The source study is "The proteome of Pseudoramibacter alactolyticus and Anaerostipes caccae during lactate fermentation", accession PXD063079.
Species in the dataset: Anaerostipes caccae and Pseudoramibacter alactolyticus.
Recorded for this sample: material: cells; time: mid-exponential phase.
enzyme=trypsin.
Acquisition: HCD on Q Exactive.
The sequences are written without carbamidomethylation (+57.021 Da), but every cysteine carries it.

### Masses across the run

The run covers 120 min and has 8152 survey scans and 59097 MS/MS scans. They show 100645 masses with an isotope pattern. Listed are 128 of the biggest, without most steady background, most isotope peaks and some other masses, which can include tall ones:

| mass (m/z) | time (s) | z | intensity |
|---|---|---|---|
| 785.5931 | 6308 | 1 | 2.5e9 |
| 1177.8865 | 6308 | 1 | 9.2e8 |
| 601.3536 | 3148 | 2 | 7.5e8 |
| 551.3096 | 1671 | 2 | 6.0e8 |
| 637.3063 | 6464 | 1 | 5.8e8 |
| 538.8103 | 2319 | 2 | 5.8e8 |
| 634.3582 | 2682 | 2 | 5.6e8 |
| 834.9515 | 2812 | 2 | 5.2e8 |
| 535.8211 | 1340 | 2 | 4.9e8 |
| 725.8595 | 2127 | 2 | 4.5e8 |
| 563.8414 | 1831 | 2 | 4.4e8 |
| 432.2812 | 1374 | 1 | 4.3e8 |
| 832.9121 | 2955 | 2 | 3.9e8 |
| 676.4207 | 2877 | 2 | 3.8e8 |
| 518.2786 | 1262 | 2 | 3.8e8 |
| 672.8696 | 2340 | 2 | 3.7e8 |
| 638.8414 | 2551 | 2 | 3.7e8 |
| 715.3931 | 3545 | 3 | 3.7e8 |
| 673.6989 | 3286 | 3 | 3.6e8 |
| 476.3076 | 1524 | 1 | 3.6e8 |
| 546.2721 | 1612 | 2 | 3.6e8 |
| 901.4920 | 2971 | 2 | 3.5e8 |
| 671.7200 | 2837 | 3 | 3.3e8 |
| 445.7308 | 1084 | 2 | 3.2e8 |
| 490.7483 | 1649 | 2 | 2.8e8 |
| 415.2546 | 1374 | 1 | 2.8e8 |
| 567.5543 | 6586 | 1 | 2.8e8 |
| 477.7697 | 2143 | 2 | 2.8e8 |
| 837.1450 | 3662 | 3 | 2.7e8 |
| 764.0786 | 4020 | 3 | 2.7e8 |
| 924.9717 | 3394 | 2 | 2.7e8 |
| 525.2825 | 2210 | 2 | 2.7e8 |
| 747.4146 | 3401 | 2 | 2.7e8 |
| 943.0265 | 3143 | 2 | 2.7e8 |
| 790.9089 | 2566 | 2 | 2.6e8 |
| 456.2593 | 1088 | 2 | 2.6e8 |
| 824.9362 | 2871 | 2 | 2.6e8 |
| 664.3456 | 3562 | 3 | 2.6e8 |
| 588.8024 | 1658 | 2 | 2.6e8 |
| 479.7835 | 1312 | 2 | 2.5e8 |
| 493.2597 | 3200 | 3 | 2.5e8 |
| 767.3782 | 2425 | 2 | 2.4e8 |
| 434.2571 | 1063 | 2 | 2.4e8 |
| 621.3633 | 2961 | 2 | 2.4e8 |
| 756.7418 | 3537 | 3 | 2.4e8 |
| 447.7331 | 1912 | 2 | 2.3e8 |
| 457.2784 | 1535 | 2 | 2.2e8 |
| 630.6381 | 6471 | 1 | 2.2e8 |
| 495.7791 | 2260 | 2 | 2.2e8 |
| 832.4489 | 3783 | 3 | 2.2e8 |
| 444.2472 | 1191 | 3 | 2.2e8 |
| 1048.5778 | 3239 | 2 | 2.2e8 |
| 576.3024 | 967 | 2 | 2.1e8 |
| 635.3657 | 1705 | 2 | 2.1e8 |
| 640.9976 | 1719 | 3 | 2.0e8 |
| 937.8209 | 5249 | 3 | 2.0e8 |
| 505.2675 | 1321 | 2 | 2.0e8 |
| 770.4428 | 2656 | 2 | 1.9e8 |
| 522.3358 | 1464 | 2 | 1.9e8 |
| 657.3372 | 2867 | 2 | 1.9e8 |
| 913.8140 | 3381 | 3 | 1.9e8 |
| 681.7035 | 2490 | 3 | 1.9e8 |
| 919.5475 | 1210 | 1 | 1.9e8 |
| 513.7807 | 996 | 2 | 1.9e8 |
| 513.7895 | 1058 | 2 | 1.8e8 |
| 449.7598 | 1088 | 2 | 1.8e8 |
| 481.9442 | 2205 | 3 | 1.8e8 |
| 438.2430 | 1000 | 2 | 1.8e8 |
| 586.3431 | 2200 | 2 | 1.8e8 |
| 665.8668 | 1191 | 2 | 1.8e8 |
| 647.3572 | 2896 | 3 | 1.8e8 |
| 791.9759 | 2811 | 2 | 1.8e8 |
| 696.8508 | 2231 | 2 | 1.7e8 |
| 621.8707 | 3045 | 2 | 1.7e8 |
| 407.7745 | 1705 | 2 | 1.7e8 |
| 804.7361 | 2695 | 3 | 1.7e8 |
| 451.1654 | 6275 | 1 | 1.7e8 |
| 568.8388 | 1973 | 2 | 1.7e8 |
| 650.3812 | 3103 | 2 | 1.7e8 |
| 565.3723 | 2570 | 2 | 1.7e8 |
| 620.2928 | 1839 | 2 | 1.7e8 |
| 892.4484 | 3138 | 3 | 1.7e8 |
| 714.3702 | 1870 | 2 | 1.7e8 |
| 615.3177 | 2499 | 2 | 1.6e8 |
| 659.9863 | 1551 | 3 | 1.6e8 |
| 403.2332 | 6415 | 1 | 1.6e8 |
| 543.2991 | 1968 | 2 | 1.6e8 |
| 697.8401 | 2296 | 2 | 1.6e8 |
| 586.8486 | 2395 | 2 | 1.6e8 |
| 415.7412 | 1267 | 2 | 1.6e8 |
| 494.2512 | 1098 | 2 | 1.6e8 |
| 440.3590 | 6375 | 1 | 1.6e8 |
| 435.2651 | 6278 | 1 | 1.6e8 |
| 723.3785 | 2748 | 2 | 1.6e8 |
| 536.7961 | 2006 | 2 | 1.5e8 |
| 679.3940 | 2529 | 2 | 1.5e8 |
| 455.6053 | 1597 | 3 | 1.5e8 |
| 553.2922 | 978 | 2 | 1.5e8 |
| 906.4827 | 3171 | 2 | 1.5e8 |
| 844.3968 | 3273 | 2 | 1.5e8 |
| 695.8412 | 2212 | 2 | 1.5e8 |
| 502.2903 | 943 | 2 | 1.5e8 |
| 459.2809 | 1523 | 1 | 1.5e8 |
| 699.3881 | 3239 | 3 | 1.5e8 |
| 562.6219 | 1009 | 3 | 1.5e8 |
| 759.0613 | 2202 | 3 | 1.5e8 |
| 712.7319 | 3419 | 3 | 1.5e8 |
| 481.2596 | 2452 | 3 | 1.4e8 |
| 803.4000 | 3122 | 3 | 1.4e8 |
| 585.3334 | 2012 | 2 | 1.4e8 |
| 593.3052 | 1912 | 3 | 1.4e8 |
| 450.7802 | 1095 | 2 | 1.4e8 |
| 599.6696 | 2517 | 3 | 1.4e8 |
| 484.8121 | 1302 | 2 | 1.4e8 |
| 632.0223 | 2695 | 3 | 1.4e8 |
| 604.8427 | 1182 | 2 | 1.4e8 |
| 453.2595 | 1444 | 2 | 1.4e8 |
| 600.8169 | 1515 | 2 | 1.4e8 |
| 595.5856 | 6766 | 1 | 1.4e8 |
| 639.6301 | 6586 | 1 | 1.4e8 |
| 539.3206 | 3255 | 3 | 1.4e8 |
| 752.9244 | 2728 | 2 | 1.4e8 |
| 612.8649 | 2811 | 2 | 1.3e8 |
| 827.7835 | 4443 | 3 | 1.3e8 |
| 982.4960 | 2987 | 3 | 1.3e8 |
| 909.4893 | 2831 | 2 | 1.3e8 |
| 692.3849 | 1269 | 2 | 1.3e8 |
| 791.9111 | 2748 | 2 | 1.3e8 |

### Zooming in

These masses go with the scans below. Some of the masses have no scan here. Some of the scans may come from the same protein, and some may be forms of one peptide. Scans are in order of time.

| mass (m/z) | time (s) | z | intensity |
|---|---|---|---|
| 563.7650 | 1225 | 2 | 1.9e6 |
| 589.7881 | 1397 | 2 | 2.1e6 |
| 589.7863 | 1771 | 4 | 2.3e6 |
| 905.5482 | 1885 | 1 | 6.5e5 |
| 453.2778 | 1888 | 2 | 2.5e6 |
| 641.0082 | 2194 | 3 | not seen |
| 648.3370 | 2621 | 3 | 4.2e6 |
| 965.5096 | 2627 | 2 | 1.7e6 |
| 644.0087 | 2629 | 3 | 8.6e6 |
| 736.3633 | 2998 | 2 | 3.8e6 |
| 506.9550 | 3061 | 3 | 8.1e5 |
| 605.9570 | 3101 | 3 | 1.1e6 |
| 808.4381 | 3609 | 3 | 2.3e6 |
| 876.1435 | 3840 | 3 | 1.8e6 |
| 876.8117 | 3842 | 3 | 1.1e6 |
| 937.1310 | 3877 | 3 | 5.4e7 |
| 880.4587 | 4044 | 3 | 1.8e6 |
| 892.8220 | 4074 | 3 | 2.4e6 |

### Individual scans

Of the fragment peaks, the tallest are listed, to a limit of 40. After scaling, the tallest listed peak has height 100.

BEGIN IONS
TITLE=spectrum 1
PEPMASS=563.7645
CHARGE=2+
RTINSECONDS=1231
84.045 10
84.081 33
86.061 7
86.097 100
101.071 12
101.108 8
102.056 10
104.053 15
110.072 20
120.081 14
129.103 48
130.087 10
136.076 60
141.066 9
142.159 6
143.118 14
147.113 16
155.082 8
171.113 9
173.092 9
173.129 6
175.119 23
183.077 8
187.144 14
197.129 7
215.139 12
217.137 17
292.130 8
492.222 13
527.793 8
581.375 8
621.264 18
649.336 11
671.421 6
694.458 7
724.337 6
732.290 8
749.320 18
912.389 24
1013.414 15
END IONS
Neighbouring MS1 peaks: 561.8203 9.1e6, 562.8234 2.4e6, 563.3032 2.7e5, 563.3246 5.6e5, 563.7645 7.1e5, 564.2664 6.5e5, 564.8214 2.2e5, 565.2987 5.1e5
Ions assigned:
y1 +R 175.119
y4 +AMD 492.222
y5 +E 621.264
y6 +Q 749.320
y7 +Y 912.389
b2 +LT 215.139
y6-NH3 732.290
b2-H2O 197.129
a2 187.144
internal YQ 292.130
E-H2O immonium 84.045
L/I immonium 86.097
Q immonium 101.071
E immonium 102.056
M immonium 104.053
Y immonium 136.076
Putative peptide: LTYQEAMDR (almost certain)

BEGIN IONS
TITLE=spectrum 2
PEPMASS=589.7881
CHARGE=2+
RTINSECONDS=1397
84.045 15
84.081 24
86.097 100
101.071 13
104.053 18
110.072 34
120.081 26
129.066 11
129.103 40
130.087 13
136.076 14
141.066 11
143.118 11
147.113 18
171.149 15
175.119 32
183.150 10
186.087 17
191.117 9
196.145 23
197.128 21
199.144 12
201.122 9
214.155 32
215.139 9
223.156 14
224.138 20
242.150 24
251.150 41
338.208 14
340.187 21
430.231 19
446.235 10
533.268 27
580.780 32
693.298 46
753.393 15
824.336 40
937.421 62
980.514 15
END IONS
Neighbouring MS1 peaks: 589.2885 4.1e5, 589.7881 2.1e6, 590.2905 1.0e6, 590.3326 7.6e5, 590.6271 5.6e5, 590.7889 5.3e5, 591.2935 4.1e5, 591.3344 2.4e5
Ions assigned:
y1 +R 175.119
y4 +GVD 446.235
y5 +S 533.268
y6 +C 693.298
y7 +M 824.336
y8 +L 937.421
b2 +QL 242.150
b2-H2O 224.138
b3-NH3 338.208
a1 101.071
a2 214.155
precursor-H2O^2+ 580.780
Q-NH3 immonium 84.045
L/I immonium 86.097
M immonium 104.053
Putative peptide: QLLMCSGVDR (almost certain)

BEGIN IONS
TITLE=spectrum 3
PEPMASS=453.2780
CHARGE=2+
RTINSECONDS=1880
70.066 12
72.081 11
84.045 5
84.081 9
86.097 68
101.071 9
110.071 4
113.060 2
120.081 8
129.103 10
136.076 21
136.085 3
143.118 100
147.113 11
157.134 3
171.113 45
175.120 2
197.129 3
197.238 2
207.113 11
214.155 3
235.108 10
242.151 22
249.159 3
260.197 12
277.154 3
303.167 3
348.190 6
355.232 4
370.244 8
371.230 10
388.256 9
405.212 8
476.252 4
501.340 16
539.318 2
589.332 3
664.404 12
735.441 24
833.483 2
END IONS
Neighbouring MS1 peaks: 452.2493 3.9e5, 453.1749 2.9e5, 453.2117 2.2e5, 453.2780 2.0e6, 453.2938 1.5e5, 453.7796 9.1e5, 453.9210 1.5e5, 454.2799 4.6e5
Ions assigned:
y1 +K 147.113
y2 +L 260.197
y3 +Q 388.256
y4 +I 501.340
y5 +Y 664.404
y6 +A 735.441
b2 +GL 171.113
b3 +A 242.151
b4 +Y 405.212
y1-H2O 129.103
y3-H2O 370.244
y3-NH3 371.230
a2 143.118
a3 214.155
internal AY-CO 207.113
internal AY 235.108
internal YI-CO 249.159
internal YI 277.154
internal LAY 348.190
internal IQL 355.232
internal AYIQ 476.252
Q-NH3 immonium 84.045
K-NH3 immonium 84.081
L/I immonium 86.097
Q immonium 101.071
Y immonium 136.076
Putative peptide: GLAYIQLK (almost certain)

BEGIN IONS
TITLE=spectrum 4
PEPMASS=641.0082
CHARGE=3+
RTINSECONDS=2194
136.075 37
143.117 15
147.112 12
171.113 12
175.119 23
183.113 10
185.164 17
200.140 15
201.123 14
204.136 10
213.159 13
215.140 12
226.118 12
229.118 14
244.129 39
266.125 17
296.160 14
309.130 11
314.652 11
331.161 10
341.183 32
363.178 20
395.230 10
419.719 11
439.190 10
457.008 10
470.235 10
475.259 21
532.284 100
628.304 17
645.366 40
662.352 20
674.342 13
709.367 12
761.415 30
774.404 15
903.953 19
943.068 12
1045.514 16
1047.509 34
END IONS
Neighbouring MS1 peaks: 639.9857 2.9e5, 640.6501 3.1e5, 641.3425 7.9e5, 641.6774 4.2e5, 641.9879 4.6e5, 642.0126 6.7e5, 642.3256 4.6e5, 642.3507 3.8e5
Ions assigned:
y1 +R 175.119
y5 475.259
y6 +G 532.284
y7 +L 645.366
y8 +E 774.404
y11 +N(deam)GT 1047.509
b2 +AK 200.140
b6 662.352
b7 +V 761.415
b2-NH3 183.113
internal LG-CO 143.117
internal LG 171.113
internal IV-CO 185.164
internal DI-CO 201.123
internal IV 213.159
internal GSV-H2O 226.118
internal DI 229.118
internal GSV 244.129
Y immonium 136.075
Putative peptide: AKAYDIVLN(deam)GTELGGGSVR (highly likely)

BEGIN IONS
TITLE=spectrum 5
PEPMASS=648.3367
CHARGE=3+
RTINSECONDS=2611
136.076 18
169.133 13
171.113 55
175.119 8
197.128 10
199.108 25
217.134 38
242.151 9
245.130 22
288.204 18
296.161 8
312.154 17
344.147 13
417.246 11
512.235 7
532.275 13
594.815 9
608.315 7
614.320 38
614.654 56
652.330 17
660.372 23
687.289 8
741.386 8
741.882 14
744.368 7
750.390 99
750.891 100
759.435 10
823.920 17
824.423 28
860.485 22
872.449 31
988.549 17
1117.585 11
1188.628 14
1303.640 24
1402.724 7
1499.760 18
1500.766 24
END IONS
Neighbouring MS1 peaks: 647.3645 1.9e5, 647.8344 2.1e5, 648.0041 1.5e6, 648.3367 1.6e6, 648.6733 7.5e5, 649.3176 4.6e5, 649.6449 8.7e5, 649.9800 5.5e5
Ions assigned:
y1 +R 175.119
y2 +L 288.204
y3 +E 417.246
y4 +D 532.275
y5 +K 660.372
y6 +V 759.435
y7 +T 860.485
y8 +Q 988.549
y9 +E 1117.585
y10 +A 1188.628
y10^2+ 594.815
y11 +D 1303.640
y11^2+ 652.330
y12 +V 1402.724
y13 +P 1499.760
y13^2+ 750.390
y14^2+ +F 823.920
y15^2+ +P 872.449
y16^3+ +P 614.320
b2 +TP 199.108
b3 +P 296.161
y13-H2O^2+ 741.386
y13-NH3^2+ 741.882
a2 171.113
internal PV-CO 169.133
internal PV 197.128
internal PF-CO 217.134
internal PF 245.130
internal PVD 312.154
internal PVDAE 512.235
y16^3+ M+1 614.654
y13^2+ M+1 750.891
y14^2+ M+1 824.423
y13 M+1 1500.766
Putative peptide: TPPFPVDAEQTVKDELR picked at isotope +1 (almost certain)

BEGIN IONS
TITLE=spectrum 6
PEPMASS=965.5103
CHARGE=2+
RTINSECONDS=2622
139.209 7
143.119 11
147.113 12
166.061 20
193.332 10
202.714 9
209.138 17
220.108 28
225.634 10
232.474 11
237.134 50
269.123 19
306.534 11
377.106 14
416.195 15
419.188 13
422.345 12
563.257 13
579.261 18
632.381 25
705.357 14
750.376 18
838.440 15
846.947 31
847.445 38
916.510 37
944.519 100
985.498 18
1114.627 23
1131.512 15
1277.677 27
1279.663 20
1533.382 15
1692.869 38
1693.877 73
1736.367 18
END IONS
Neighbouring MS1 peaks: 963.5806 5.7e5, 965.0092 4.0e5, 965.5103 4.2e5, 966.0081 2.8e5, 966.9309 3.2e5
Ions assigned:
y1 +K 147.113
y5 632.381
y8 +PQS 944.519
y10 +GL 1114.627
y11 +Y 1277.677
y15 1692.869
y15^2+ 846.947
b2 +VH 237.134
b9 985.498
y15-NH3^2+ 838.440
a2 209.138
internal PGN 269.123
internal PGNF 416.195
y15^2+ M+1 847.445
y15 M+1 1693.877
Putative peptide: VHPGNFYGLPQSPQLFK picked at isotope +1 (highly likely)

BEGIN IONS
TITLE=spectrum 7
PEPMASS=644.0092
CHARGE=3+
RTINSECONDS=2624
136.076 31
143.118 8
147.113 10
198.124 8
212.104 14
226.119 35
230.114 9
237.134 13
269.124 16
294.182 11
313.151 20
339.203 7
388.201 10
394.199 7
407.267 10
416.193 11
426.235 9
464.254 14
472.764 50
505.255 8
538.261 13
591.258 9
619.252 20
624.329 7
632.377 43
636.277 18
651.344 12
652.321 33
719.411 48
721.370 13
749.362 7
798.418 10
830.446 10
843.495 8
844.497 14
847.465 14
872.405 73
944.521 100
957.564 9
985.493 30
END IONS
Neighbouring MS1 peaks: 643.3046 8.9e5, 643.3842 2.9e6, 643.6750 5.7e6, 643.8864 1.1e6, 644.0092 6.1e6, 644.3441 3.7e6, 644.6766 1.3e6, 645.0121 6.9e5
Ions assigned:
y1 +K 147.113
y2 +F 294.182
y3 +L 407.267
y5 +PQ 632.377
y6 +S 719.411
y7 +Q 847.465
y8 +P 944.521
y8^2+ 472.764
y14^2+ 798.418
b2 +VH 237.134
b5 +PGN 505.255
b6 +F 652.321
b8 +YG 872.405
b9 +L 985.493
y7-NH3 830.446
y8-NH3^2+ 464.254
a6 624.329
internal PQ-CO 198.124
internal PQ 226.119
internal PGN 269.124
internal PQS 313.151
internal LPQ 339.203
internal PGNF 416.193
internal LPQS 426.235
internal PQSPQ 538.261
internal PGNFYG 636.277
internal PQSPQL 651.344
Y immonium 136.076
Putative peptide: VHPGNFYGLPQSPQLFK picked at isotope +1 (almost certain)

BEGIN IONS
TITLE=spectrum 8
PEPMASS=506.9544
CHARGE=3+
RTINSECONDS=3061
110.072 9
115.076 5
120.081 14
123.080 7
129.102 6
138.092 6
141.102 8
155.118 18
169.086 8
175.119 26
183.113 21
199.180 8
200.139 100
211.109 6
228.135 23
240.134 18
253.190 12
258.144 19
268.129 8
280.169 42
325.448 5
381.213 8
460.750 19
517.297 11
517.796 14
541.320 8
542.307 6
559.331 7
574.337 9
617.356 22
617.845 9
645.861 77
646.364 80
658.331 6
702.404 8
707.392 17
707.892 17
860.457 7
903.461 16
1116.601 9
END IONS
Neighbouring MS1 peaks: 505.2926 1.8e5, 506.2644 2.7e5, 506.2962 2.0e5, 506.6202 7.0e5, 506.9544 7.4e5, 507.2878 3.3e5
Ions assigned:
y1 +R 175.119
y4 +LRD 559.331
y4^2+ 280.169
y7^2+ +FVD 460.750
y8^2+ +I 517.297
y10^2+ +SL 617.356
y11^2+ +G 645.861
y12^2+ +L 702.404
b2 +NL 228.135
y4-H2O 541.320
y4-NH3 542.307
y7-NH3 903.461
b2-NH3 211.109
b3-NH3 268.129
a2 200.139
internal LGS-H2O 240.134
internal LGS 258.144
F immonium 120.081
y8^2+ M+1 517.796
y11^2+ M+1 646.364
Putative peptide: NLGSLIFVDLRDR picked at isotope +1 (almost certain)

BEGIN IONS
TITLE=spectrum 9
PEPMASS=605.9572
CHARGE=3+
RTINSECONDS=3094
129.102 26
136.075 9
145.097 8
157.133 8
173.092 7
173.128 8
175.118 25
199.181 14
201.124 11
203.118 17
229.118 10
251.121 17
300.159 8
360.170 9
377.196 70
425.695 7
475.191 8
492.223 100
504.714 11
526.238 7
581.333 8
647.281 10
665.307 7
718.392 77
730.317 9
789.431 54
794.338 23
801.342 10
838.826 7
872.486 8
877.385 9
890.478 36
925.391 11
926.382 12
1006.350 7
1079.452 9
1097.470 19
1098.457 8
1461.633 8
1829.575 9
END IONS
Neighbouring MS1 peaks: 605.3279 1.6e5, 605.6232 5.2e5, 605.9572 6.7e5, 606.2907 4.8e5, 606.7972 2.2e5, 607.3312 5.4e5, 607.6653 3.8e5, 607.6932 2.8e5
Ions assigned:
y1 +R 175.118
y3 +AM 377.196
y4 +D 492.223
y6 +LI 718.392
y7 +A 789.431
y8 +T 890.478
b5 665.307
b6 +E 794.338
b7 +M 925.391
b9 +TA 1097.470
y3-NH3 360.170
y4-NH3 475.191
b5-H2O 647.281
b8-H2O^2+ 504.714
b9-H2O 1079.452
a2 251.121
internal TA-CO 145.097
internal TA 173.092
internal ID-CO 201.124
internal ID 229.118
Putative peptide: FMKEEEMTALIDAMR picked at isotope +1 (almost certain)

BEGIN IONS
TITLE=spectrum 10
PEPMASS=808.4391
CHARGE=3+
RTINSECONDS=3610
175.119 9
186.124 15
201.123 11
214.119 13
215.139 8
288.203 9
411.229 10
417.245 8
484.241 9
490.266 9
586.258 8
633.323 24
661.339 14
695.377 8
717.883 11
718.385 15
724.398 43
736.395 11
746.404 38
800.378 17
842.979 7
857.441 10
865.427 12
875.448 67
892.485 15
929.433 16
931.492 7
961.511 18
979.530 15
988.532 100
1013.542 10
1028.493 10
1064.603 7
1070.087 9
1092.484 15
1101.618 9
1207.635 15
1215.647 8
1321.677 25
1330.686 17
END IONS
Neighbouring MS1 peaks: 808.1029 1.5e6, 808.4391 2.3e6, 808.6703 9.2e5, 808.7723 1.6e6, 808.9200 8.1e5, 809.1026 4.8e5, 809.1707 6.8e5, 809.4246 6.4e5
Ions assigned:
y1 +R 175.119
y2 +I 288.203
y3 +E 417.245
y5 +SE 633.323
y6 +L 746.404
y7 +E 875.448
y8 +I 988.532
y9 +I 1101.618
y10 +N 1215.647
y11 +D 1330.686
b6 724.398
b7^2+ +P 411.229
b8 +A 892.485
b9 +S 979.530
b9^2+ 490.266
b11 +ID 1207.635
b12 +N 1321.677
b12^2+ 661.339
b13^2+ +I 717.883
y7-H2O 857.441
b9-H2O 961.511
internal SI 201.123
internal PASID 484.241
b13^2+ M+1 718.385
Putative peptide: VIREPEPASIDNIIELSEEIR picked at isotope +1 (almost certain)

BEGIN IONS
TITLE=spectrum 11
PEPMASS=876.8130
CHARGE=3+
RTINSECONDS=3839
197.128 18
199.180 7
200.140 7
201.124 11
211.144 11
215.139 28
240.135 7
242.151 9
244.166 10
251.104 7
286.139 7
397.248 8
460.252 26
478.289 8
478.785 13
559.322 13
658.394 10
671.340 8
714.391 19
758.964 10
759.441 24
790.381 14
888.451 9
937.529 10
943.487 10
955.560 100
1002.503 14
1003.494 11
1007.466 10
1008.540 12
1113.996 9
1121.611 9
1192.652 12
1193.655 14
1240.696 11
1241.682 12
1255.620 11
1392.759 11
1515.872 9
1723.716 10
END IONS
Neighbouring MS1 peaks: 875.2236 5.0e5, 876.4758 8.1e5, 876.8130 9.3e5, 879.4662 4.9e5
Ions assigned:
y4 460.252
y5 +V 559.322
y6 +V 658.394
y7 +T 759.441
y9 +PV 955.560
y9^2+ 478.289
y12 +DGI 1240.696
b9 888.451
b11 +GG 1002.503
b14-H2O 1255.620
internal PV 197.128
internal SI 201.124
internal IP 211.144
internal GAI 242.151
internal IDG 286.139
internal PVTV 397.248
Putative peptide: LFGDDGAIVGGLASIDGIPVTVVGQQK picked at isotope +2 (highly likely)

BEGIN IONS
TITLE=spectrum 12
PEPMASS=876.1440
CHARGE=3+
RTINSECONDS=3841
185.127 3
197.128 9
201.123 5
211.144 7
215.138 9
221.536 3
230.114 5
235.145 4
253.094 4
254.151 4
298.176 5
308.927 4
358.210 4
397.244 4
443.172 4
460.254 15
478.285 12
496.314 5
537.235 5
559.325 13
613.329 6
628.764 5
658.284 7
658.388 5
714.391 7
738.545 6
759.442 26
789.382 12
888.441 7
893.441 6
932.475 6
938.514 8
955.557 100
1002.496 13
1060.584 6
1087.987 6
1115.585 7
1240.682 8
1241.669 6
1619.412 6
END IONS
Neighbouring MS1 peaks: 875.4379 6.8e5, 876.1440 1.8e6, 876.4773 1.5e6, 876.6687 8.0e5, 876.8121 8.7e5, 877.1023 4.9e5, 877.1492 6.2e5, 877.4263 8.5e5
Ions assigned:
y4 460.254
y5 +V 559.325
y6 +V 658.388
y7 +T 759.442
y9 +PV 955.557
y9^2+ 478.285
y12 +DGI 1240.682
b8 789.382
b9 +V 888.441
b11 +GG 1002.496
b12 +L 1115.585
y9-NH3 938.514
b7-H2O 658.284
internal PV 197.128
internal SI 201.123
internal IP 211.144
internal PVT 298.176
internal PVTV 397.244
internal PVTVV 496.314
Putative peptide: LFGDDGAIVGGLASIDGIPVTVVGQQK (highly likely)

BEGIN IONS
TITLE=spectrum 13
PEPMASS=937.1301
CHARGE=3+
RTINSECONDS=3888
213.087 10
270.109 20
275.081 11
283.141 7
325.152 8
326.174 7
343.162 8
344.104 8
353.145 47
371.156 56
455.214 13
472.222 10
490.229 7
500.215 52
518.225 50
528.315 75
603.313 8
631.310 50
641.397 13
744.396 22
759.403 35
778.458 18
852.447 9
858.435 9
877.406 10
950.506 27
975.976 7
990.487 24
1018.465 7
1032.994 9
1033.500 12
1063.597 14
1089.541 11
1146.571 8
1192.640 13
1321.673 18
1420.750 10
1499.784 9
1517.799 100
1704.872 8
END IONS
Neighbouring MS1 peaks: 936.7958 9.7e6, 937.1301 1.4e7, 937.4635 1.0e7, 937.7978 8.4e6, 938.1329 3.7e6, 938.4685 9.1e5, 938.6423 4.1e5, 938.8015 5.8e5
Ions assigned: no ion series assigned
Putative peptide: unassigned

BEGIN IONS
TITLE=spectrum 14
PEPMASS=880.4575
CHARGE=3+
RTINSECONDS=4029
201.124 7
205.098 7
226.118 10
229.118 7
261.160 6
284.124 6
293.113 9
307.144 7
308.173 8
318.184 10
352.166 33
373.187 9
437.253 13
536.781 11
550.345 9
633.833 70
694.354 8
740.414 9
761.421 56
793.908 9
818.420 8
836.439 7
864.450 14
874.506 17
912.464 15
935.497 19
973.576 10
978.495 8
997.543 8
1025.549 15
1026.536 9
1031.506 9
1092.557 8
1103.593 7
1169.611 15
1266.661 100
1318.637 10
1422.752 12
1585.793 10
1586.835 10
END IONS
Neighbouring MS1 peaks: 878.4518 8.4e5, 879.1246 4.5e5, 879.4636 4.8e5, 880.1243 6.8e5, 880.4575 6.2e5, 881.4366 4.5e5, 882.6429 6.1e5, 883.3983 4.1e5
Ions assigned:
y6 694.354
y9 +AGL 935.497
y10^2+ +H 536.781
y11 +P 1169.611
y12 +P 1266.661
y12^2+ 633.833
y14 +GV 1422.752
b2 +FG 205.098
b3 +F 352.166
internal LD-CO 201.124
internal LD 229.118
internal FL 261.160
internal GFL 318.184
Putative peptide: FGFLLEAFQYGVPPHAGLAYGLDR picked at isotope +1 (highly likely)

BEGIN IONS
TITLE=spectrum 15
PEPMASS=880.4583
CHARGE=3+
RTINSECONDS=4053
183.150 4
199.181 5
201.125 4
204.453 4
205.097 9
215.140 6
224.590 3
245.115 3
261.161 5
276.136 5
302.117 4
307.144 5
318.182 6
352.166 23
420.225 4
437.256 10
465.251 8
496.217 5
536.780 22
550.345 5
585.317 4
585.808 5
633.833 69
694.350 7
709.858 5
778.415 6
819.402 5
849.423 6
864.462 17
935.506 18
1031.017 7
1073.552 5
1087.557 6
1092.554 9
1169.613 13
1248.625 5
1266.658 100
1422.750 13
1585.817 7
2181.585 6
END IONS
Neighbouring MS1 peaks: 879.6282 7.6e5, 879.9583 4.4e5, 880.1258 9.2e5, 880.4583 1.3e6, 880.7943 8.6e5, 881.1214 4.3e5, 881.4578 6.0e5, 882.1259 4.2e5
Ions assigned:
y6 694.350
y8 +GL 864.462
y9 +A 935.506
y10^2+ +H 536.780
y11 +P 1169.613
y12 +P 1266.658
y12^2+ 633.833
y14 +GV 1422.750
y15 +Y 1585.817
y19^2+ 1031.017
y20^2+ +L 1087.557
b2 +FG 205.097
b3 +F 352.166
b4 +L 465.251
b7 +LEA 778.415
a4 437.256
internal FL 261.161
internal FQ 276.136
internal GFL 318.182
internal FQYG 496.217
Putative peptide: FGFLLEAFQYGVPPHAGLAYGLDR picked at isotope +1 (almost certain)

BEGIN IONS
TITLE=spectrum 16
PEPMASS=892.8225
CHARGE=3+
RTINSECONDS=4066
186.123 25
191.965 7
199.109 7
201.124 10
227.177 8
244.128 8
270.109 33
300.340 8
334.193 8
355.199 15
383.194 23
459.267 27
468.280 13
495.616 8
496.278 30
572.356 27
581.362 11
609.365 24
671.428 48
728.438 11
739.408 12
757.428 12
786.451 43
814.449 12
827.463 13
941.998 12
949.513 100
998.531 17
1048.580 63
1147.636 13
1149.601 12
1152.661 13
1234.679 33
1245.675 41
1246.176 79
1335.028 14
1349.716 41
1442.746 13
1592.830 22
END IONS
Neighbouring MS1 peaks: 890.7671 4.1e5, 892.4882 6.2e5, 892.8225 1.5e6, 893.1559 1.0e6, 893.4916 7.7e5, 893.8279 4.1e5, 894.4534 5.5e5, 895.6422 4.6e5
Ions assigned:
y4 459.267
y5 +L 572.356
y6 +V 671.428
y7 +D 786.451
y8 +Y 949.513
y9 +V 1048.580
y10 +V 1147.636
y11 +S 1234.679
y12 +D 1349.716
y13^2+ +K 739.408
y14 +D 1592.830
y23^2+ 1245.675
b2 +GK 186.123
b16^2+ 814.449
internal LL 227.177
internal DK 244.128
internal PGD 270.109
internal PGDL 383.194
internal PGDLL 496.278
internal PGDLLL 609.365
y23^2+ M+1 1246.176
Putative peptide: GKPGDLLLFAADKDSVVYDVLGNLR picked at isotope +1 (almost certain)

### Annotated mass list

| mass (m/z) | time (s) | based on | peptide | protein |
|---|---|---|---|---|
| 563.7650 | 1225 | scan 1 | LTYQEAMDR | aspS |
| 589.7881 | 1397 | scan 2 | QLLMCSGVDR | aspS |
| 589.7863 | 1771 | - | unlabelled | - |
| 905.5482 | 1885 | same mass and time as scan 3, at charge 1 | GLAYIQLK | aspS |
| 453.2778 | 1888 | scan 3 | GLAYIQLK | aspS |
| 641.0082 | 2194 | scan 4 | AKAYDIVLN(deam)GTELGGGSVR | aspS |
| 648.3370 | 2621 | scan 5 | TPPFPVDAEQTVKDELR picked at isotope +1 | aspS |
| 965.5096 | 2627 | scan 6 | VHPGNFYGLPQSPQLFK picked at isotope +1 | aspS |
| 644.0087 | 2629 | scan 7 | VHPGNFYGLPQSPQLFK picked at isotope +1 | aspS |
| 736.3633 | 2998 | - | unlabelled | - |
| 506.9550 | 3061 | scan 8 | NLGSLIFVDLRDR picked at isotope +1 | aspS |
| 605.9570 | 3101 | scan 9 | FMKEEEMTALIDAMR picked at isotope +1 | aspS |
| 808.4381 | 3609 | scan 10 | VIREPEPASIDNIIELSEEIR picked at isotope +1 | accA |
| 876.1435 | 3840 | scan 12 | LFGDDGAIVGGLASIDGIPVTVVGQQK | accA |
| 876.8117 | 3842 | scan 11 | LFGDDGAIVGGLASIDGIPVTVVGQQK picked at isotope +2 | accA |
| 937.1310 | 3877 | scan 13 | unlabelled | - |
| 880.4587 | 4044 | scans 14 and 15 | FGFLLEAFQYGVPPHAGLAYGLDR picked at isotope +1 | aspS |
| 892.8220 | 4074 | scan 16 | GKPGDLLLFAADKDSVVYDVLGNLR picked at isotope +1 | aspS |

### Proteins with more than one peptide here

- Scans 1, 2, 3, 4, 5, 6, 7, 8, 9, 14, 15 and 16: 10 peptides of Aspartate--tRNA ligase (aspS, B0MCR3, Anaerostipes caccae). These scans cover residues 37-49, 116-132, 193-219, 282-290, 359-366, 378-417, 479-497 and 522-545 of its 599 residues.
- Scans 10, 11 and 12: 2 peptides of Acetyl-coenzyme A carboxylase carboxyl transferase subunit alpha (accA, B0MI47, Anaerostipes caccae). These scans cover residues 42-68 and 215-235 of its 264 residues.